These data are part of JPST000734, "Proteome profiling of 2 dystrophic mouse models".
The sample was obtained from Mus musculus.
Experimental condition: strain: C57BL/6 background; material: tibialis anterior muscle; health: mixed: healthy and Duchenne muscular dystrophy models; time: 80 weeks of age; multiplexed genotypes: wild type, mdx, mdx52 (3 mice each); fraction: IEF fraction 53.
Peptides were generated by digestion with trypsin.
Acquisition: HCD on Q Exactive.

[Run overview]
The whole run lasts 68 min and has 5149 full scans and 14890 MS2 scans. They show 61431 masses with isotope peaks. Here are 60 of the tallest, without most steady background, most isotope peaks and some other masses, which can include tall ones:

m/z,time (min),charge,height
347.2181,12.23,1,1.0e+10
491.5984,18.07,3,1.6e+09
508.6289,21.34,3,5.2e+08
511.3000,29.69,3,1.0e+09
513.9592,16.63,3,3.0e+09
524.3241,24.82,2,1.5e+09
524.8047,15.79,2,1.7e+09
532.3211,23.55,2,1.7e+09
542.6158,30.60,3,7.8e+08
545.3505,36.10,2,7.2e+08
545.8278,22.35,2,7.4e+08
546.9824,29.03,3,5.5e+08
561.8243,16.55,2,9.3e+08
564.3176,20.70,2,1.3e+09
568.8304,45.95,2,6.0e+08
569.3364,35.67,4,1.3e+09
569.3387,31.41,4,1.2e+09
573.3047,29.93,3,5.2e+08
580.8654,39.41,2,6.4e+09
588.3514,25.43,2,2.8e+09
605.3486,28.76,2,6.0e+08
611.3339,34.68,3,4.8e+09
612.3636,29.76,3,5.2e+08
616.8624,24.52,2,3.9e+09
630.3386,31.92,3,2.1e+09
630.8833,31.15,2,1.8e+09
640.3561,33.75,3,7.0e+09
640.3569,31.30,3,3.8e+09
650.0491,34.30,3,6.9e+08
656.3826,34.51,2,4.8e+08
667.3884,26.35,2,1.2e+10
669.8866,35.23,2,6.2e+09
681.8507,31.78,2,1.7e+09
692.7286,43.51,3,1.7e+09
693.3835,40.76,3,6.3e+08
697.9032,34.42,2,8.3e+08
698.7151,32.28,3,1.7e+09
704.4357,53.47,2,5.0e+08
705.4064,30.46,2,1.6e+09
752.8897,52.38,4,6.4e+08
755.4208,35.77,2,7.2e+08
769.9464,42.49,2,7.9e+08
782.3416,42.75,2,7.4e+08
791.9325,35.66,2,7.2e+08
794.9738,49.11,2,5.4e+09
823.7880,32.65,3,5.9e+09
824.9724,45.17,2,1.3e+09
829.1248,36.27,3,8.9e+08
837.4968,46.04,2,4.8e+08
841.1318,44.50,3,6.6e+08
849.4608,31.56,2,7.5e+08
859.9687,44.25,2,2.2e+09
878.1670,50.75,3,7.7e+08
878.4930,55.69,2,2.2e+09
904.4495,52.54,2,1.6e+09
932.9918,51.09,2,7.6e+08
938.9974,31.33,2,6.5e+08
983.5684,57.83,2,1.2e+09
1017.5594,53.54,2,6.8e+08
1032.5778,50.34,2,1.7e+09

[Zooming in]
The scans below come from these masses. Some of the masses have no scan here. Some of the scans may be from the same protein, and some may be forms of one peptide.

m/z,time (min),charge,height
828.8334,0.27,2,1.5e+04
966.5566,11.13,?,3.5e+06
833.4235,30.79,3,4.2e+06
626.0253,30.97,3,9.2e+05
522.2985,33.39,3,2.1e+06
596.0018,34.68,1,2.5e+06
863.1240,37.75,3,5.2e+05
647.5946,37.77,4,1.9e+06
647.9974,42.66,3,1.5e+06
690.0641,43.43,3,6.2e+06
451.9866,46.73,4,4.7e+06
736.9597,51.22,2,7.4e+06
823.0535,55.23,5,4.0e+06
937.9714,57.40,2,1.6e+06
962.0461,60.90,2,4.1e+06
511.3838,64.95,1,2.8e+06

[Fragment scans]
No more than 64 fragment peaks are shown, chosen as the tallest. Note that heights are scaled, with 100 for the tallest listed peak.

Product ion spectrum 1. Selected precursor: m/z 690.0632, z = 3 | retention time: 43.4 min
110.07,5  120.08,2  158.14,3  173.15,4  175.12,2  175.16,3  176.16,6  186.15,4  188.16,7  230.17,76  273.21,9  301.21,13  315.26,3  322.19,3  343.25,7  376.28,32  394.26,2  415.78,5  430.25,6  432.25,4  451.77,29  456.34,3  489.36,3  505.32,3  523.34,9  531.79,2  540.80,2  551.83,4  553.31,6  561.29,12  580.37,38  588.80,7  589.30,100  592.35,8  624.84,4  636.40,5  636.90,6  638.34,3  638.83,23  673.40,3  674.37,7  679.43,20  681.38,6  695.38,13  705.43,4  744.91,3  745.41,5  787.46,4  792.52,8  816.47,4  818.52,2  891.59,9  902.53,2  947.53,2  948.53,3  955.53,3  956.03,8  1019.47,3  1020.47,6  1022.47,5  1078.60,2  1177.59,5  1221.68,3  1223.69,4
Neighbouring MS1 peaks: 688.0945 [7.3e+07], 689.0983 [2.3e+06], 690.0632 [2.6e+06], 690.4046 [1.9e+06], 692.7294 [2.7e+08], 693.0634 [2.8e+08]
Explained peaks: 376.28: y1+ +K[TMT6plex] | 523.34: y2+ +F | 580.37: y3+ +G | 679.43: y4+ +V | 792.52: y5+ +L | 891.59: y6+ +V | 301.21: b1+ +[TMT6plex]-A | 430.25: b2+ +E | 394.26: b3++ +K[TMT6plex] | 902.53: b4+ +D | 451.77: b4++ | 531.79: b5++ +C[Carbamidomethyl] | 1177.59: b6+ +D | 589.30: b6++ | 638.83: b7++ +V | 695.38: b8++ +L | 744.91: b9++ +V | 273.21: a1+ | 120.08: imm F | 230.17: whole tag | 745.41: b9++ isotope
Ranking:
1. [TMT6plex]-AEK[TMT6plex]DC[Carbamidomethyl]DVLVGFK[TMT6plex] (prob. 0.99)
From: Serine incorporator 3 (Serinc3, Q9QZI9)
Probable second peptide in the scan: [TMT6plex]-AMEIISEK[TMT6plex] (2+), giving 432.25: b2+ | 505.32: y2+ | 561.29: b3+ | 592.35: y3+ | 674.37: b4+ | 705.43: y4+ | 787.46: b5+ | 818.52: y5+ | 1078.60: y7+

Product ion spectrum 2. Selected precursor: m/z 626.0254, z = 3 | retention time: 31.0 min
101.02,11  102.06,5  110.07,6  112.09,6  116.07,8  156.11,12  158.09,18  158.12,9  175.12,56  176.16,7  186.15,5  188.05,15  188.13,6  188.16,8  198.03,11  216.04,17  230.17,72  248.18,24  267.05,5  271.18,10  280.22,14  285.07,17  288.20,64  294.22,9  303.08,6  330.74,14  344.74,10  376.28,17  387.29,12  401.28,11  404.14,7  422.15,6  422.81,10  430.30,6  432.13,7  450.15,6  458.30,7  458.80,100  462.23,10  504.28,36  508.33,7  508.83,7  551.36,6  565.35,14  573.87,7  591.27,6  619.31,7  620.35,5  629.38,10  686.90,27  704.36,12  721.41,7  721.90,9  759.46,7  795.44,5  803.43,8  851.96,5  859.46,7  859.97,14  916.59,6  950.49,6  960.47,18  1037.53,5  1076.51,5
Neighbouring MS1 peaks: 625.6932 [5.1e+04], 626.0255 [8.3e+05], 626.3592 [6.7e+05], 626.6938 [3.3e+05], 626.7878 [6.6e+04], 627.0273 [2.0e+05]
Explained peaks: 175.12: y1+ +R | 288.20: y2+ +L | 504.28: y4+ +SE | 619.31: y5+ +D | 960.47: y8+ +VNQ | 294.22: b1++ +[TMT6plex]-K[TMT6plex] | 344.74: b2++ +T | 401.28: b3++ +L | 916.59: b4+ +D | 458.80: b4++ | 508.33: b5++ +V | 565.35: b6++ +N | 629.38: b7++ +Q | 686.90: b8++ +D | 158.09: y1-NH3+ | 271.18: y2-NH3+ | 721.41: b9-H2O++ | 721.90: b9-NH3++ | 620.35: precursor-NH3+++ | 102.06: imm E | 112.09: imm R-NH3 | 230.17: whole tag | 508.83: b5++ isotope
Ranking:
1. [TMT6plex]-K[TMT6plex]TLDVNQDSELR (prob. 0.99)
From: Protein S100-A13 (S100a13, P97352)

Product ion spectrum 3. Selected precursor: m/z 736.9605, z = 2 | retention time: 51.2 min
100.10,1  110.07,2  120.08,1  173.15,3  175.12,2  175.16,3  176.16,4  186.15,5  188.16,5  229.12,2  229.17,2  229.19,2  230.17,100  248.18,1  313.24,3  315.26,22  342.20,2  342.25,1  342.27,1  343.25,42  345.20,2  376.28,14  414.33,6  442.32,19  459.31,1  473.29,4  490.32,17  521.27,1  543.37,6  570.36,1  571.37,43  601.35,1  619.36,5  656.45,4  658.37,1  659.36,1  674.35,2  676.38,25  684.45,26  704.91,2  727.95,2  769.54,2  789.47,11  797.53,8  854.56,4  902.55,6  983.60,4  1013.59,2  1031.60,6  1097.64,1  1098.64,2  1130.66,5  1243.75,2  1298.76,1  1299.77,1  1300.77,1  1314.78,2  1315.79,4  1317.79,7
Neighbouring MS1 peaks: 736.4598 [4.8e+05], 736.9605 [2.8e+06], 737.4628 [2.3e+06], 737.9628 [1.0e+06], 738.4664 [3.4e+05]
Explained peaks: 376.28: y1+ +K[TMT6plex] | 490.32: y2+ +N | 619.36: y3+ +E | 676.38: y4+ +G | 789.47: y5+ +I | 902.55: y6+ +L | 1031.60: y7+ +E | 1130.66: y8+ +V | 343.25: b1+ +[TMT6plex]-L | 442.32: b2+ +V | 571.37: b3+ +E | 684.45: b4+ +L | 797.53: b5+ +I | 854.56: b6+ +G | 983.60: b7+ +E | 1097.64: b8+ +N | 473.29: y2-NH3+ | 601.35: y3-H2O+ | 658.37: y4-H2O+ | 659.36: y4-NH3+ | 1013.59: y7-H2O+ | 315.26: a1+ | 414.33: a2+ | 543.37: a3+ | 656.45: a4+ | 769.54: a5+ | 727.95: precursor-H2O++ | 229.12: VE internal | 342.20: VEL internal | 230.17: whole tag | 1098.64: b8+ isotope
Ranking:
1. [TMT6plex]-LVELIGENK[TMT6plex] (prob. 0.99)
From: Guanylate-binding protein 6 (Gbp6, A0A0G2JDV3)

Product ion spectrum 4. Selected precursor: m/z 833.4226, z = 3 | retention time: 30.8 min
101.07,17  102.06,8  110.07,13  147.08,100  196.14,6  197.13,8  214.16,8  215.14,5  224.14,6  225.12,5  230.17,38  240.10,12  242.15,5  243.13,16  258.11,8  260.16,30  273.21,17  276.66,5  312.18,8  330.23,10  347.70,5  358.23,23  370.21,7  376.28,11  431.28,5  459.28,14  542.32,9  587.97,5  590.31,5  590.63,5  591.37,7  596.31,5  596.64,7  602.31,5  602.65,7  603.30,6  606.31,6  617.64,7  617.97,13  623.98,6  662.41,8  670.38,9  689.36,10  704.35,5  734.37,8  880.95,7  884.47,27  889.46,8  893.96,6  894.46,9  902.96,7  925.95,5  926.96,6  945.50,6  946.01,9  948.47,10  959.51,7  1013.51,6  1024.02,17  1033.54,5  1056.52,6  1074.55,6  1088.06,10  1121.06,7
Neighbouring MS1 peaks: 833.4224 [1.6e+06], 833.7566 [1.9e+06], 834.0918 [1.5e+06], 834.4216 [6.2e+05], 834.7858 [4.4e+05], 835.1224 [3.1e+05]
Explained peaks: -
Ranking: not identified

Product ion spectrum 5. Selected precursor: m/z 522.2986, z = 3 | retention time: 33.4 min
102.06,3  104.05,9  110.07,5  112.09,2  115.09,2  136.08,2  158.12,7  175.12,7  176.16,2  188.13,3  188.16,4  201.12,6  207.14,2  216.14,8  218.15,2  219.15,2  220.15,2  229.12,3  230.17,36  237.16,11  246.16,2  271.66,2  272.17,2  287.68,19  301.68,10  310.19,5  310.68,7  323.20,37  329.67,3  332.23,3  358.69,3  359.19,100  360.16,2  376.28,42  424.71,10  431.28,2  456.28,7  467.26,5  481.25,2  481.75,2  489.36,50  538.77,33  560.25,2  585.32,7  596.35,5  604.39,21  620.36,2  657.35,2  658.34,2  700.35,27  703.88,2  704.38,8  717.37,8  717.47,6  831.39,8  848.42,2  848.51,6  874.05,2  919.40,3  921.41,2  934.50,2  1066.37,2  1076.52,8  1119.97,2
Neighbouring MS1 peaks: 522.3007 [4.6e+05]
Explained peaks: 376.28: y1+ +K[TMT6plex] | 489.36: y2+ +I | 604.39: y3+ +D | 717.47: y4+ +I | 848.51: y5+ +M | 237.16: b2++ +[TMT6plex]-SR | 301.68: b3++ +E | 717.37: b4+ +D | 359.19: b4++ | 848.42: b5+ +M | 424.71: b5++ | 481.25: b6++ +I | 1076.52: b7+ +D | 538.77: b7++ | 456.28: b2-NH3+ | 585.32: b3-NH3+ | 700.35: b4-NH3+ | 831.39: b5-NH3+ | 201.12: ID-CO internal | 229.12: ID internal | 360.16: DMI internal | 102.06: imm E | 104.05: imm M | 112.09: imm R-NH3 | 230.17: whole tag | 481.75: b6++ isotope
Ranking:
1. [TMT6plex]-SREDMIDIK[TMT6plex] (prob. 0.99)
From: Ras-related protein Rab-6A (Rab6a, P35279)

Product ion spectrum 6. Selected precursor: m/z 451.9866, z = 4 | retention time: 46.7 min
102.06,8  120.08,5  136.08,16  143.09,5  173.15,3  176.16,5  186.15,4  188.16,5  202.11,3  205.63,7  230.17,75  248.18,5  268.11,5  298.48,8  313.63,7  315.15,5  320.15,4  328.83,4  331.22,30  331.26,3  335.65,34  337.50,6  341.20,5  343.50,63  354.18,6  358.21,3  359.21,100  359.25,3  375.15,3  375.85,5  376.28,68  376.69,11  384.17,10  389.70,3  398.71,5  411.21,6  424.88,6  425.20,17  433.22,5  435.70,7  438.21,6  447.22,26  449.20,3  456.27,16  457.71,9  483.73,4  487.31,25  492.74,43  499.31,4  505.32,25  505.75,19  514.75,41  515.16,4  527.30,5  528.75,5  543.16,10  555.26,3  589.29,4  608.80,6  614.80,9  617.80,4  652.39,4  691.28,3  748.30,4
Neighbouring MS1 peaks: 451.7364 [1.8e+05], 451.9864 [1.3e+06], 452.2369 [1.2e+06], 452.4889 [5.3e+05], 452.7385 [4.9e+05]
Explained peaks: -
Ranking: unidentified

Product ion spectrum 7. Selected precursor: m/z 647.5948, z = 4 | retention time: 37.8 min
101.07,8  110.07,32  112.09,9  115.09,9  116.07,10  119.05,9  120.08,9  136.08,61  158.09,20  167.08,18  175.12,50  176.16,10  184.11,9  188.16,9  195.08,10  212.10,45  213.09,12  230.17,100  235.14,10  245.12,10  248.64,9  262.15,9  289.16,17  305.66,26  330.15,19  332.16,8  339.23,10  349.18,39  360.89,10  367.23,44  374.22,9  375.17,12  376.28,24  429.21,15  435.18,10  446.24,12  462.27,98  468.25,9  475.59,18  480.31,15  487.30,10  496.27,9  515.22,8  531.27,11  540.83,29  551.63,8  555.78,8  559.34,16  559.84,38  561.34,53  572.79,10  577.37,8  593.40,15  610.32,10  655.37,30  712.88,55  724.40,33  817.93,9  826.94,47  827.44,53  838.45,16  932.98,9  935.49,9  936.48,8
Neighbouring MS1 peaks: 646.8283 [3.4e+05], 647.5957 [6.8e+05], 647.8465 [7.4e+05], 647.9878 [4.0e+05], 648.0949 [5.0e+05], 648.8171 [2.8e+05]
Explained peaks: 175.12: y1+ +R | 262.15: y2+ +S | 349.18: y3+ +S | 462.27: y4+ +L | 561.34: y5+ +V | 724.40: y6+ +Y | 838.45: y7+ +N | 935.49: y8+ +P | 468.25: y8++ | 932.98: y15++ | 367.23: b1+ +[TMT6plex]-H | 496.27: b2+ +E | 248.64: b2++ | 610.32: b3+ +N | 305.66: b3++ | 540.83: b5++ +LK[TMT6plex] | 360.89: b5+++ | 655.37: b8++ +GGD | 712.88: b9++ +D | 475.59: b9+++ | 826.94: b11++ +LD | 551.63: b11+++ | 158.09: y1-NH3+ | 245.12: y2-NH3+ | 332.16: y3-NH3+ | 817.93: b11-H2O++ | 339.23: a1+ | 184.11: PN-CO internal | 212.10: PN internal | 213.09: DP internal | 375.17: PNY internal | 110.07: imm H | 112.09: imm R-NH3 | 136.08: imm Y | 230.17: whole tag | 827.44: b11++ isotope
Ranking:
1. [TMT6plex]-HENLK[TMT6plex]GGDDLDPNYVLSSR (prob. 0.99)
From: Creatine kinase M-type (Ckm, P07310)

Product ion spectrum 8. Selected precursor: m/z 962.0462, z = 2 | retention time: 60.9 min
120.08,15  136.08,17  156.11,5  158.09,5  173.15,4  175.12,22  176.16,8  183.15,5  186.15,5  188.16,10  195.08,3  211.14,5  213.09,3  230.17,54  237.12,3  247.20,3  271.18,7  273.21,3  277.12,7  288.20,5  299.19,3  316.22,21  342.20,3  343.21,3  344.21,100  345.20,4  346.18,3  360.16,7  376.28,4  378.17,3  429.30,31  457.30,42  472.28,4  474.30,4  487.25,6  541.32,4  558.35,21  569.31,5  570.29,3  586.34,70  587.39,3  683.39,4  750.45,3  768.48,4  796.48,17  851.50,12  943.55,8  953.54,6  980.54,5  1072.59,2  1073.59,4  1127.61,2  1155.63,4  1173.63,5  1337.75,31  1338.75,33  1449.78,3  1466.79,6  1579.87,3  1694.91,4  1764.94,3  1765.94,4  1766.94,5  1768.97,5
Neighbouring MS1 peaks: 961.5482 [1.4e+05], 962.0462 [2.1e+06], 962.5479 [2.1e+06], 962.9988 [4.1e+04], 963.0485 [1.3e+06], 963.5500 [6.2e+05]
Explained peaks: 175.12: y1+ +R | 288.20: y2+ +L | 474.30: y4+ +SV | 587.39: y5+ +L | 750.45: y6+ +Y | 851.50: y7+ +T | 980.54: y8+ +E | 1127.61: y9+ +F | 1337.75: y11+ +PL | 1466.79: y12+ +E | 1579.87: y13+ +L | 344.21: b1+ +[TMT6plex]-N | 457.30: b2+ +L | 586.34: b3+ +E | 683.39: b4+ +P | 796.48: b5+ +L | 943.55: b6+ +F | 1072.59: b7+ +E | 1173.63: b8+ +T | 1449.78: b10+ +YL | 158.09: y1-NH3+ | 271.18: y2-NH3+ | 569.31: b3-NH3+ | 1155.63: b8-H2O+ | 316.22: a1+ | 429.30: a2+ | 558.35: a3+ | 768.48: a5+ | 953.54: precursor-NH3++ | 183.15: PL-CO internal | 211.14: PL internal | 277.12: FE internal | 360.16: FET-H2O internal | 378.17: FET internal | 487.25: EPLF internal | 120.08: imm F | 136.08: imm Y | 230.17: whole tag | 1338.75: y11+ isotope
Ranking:
1. [TMT6plex]-NLEPLFETYLSVLR (prob. 0.99)

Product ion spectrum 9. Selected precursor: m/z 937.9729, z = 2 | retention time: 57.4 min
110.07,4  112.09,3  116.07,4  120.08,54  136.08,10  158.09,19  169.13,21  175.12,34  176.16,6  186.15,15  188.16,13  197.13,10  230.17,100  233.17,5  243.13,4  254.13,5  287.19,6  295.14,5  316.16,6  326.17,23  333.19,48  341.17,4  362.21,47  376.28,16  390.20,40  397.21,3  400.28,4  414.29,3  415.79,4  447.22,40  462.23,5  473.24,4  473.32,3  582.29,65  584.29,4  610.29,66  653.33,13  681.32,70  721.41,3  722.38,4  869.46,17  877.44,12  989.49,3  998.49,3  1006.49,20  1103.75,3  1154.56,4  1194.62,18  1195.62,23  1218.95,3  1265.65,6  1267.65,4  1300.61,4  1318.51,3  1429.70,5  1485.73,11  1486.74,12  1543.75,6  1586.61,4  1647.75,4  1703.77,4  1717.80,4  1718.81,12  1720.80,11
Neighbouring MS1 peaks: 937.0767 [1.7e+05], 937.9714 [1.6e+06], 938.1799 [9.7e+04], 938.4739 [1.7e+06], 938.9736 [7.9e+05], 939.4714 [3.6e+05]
Explained peaks: 175.12: y1+ +R | 333.19: y3+ +GT | 462.23: y4+ +E | 722.38: y6+ +FL | 869.46: y7+ +F | 998.49: y8+ +E | 1194.62: y10+ +PV | 1265.65: y11+ +A | 1485.73: y13+ +GY | 390.20: b1+ +[TMT6plex]-C[Carbamidomethyl] | 447.22: b2+ +G | 610.29: b3+ +Y | 681.32: b4+ +A | 877.44: b6+ +PV | 1006.49: b7+ +E | 1300.61: b9+ +FF | 158.09: y1-NH3+ | 316.16: y3-NH3+ | 362.21: a1+ | 582.29: a3+ | 653.33: a4+ | 169.13: PV-CO internal | 197.13: PV internal | 243.13: LE internal | 295.14: FF internal | 326.17: PVE internal | 397.21: APVE internal | 473.24: PVEF internal | 112.09: imm R-NH3 | 120.08: imm F | 136.08: imm Y | 230.17: whole tag | 1195.62: y10+ isotope | 1486.74: y13+ isotope
Ranking:
1. [TMT6plex]-C[Carbamidomethyl]GYAPVEFFLEGTR (prob. 0.99)
From: Dihydroxyacetone phosphate acyltransferase (Gnpat, P98192)

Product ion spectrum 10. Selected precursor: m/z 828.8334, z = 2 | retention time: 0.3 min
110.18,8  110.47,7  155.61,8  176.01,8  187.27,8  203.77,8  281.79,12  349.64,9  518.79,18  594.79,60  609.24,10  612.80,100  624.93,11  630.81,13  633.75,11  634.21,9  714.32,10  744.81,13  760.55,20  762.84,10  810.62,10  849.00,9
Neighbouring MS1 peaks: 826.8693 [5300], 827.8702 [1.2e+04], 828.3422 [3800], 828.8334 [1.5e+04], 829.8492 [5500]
Explained peaks: -
Ranking: unidentified

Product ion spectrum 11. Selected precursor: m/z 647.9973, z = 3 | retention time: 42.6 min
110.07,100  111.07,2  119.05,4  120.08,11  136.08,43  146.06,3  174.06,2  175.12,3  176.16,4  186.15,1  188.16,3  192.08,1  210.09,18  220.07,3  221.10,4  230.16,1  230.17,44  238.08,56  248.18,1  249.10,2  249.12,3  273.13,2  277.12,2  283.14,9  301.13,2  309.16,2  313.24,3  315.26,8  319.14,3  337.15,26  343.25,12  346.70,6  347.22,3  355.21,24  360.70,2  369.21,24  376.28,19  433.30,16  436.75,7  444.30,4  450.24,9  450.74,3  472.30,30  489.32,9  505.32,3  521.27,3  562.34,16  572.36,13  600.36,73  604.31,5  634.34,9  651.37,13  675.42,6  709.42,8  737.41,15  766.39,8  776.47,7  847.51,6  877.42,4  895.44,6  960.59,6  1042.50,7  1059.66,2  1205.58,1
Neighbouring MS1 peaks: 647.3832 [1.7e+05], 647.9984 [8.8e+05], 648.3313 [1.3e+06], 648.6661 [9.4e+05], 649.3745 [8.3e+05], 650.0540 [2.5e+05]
Explained peaks: 376.28: y1+ +K[TMT6plex] | 433.30: y2+ +G | 651.37: y3+ +W[Dioxidation] | 766.39: y4+ +D | 895.44: y5+ +E | 1042.50: y6+ +F | 1205.58: y7+ +Y | 343.25: b1+ +[TMT6plex]-I | 472.30: b2+ +E | 600.36: b3+ +Q | 737.41: b4+ +H | 369.21: b4++ | 450.74: b5++ +Y | 634.34: y3-NH3+ | 877.42: y5-H2O+ | 360.70: b4-NH3++ | 315.26: a1+ | 444.30: a2+ | 572.36: a3+ | 709.42: a4+ | 249.12: FE-CO internal | 273.13: HY-CO internal | 277.12: FE internal | 301.13: HY internal | 110.07: imm H | 120.08: imm F | 136.08: imm Y | 230.17: whole tag
Ranking:
1. [TMT6plex]-IEQHYFEDW[Dioxidation]GK[TMT6plex] (prob. 0.90)
From: Metaxin-2 (Mtx2, O88441)

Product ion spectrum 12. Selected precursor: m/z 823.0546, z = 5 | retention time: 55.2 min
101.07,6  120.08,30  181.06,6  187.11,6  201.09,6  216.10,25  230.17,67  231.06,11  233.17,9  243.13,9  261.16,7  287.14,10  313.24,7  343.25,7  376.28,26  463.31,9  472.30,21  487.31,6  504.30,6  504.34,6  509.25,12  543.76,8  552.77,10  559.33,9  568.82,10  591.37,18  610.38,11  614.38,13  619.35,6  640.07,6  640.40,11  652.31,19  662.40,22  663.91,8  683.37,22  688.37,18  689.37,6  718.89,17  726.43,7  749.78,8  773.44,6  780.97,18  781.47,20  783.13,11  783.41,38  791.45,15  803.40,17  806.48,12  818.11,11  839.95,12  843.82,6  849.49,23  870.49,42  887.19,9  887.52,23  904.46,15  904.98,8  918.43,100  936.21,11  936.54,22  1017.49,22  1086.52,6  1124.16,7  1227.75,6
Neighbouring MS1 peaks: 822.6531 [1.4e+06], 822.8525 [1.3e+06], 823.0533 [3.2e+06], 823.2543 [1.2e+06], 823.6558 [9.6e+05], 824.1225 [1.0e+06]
Explained peaks: 376.28: y1+ +K[TMT6plex] | 463.31: y2+ +S | 610.38: y3+ +F | 773.44: y4+ +Y | 870.49: y5+ +P | 1227.75: y6+ +K[TMT6plex] | 614.38: y6++ | 663.91: y7++ +V | 780.97: y9++ +PH | 640.07: y10+++ +K[TMT6plex] | 1124.16: y13++ +AEE | 749.78: y13+++ | 806.48: y15+++ +AV | 849.49: y16+++ +E | 887.19: y17+++ +L | 936.21: y18+++ +F | 343.25: b1+ +[TMT6plex]-L | 472.30: b2+ +E | 559.33: b3+ +S | 688.37: b4+ +E | 803.40: b5+ +D | 918.43: b6+ +D | 1017.49: b7+ +V | 1086.52: b8-H2O+ | 187.11: VS internal | 201.09: EA internal | 216.10: SQ internal | 231.06: DD internal | 233.17: FL-CO internal | 243.13: LE internal | 261.16: FL internal | 287.14: SQA internal | 487.31: EK[TMT6plex] internal | 101.07: imm Q | 120.08: imm F | 230.17: whole tag | 640.40: y10+++ isotope | 781.47: y9++ isotope | 887.52: y17+++ isotope | 936.54: y18+++ isotope
Ranking:
1. [TMT6plex]-LESEDDVSQAFLEAVAEEK[TMT6plex]PHVK[TMT6plex]PYFSK[TMT6plex] selected as M+2 (prob. 0.99)
From: Myosin light chain kinase, smooth muscle (Mylk, Q6PDN3)

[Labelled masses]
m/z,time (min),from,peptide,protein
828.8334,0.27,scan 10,no label,-
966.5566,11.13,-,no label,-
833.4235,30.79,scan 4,no label,-
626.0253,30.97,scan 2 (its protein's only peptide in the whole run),[TMT6plex]-K[TMT6plex]TLDVNQDSELR,S100a13 (rests on one peptide)
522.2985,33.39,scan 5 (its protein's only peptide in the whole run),[TMT6plex]-SREDMIDIK[TMT6plex],Rab6a (rests on one peptide)
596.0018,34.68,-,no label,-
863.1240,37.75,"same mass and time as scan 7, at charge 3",[TMT6plex]-HENLK[TMT6plex]GGDDLDPNYVLSSR,Ckm
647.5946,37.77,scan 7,[TMT6plex]-HENLK[TMT6plex]GGDDLDPNYVLSSR,Ckm
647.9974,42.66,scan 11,[TMT6plex]-IEQHYFEDW[Dioxidation]GK[TMT6plex],Mtx2
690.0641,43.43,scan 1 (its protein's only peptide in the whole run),[TMT6plex]-AEK[TMT6plex]DC[Carbamidomethyl]DVLVGFK[TMT6plex],Serinc3 (rests on one peptide)
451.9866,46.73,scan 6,no label,-
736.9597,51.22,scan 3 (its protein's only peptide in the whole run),[TMT6plex]-LVELIGENK[TMT6plex],Gbp6 (rests on one peptide)
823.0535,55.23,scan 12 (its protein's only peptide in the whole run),[TMT6plex]-LESEDDVSQAFLEAVAEEK[TMT6plex]PHVK[TMT6plex]PYFSK[TMT6plex] selected as M+2,Mylk (rests on one peptide)
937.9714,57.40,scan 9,[TMT6plex]-C[Carbamidomethyl]GYAPVEFFLEGTR,Gnpat
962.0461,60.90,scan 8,[TMT6plex]-NLEPLFETYLSVLR,-
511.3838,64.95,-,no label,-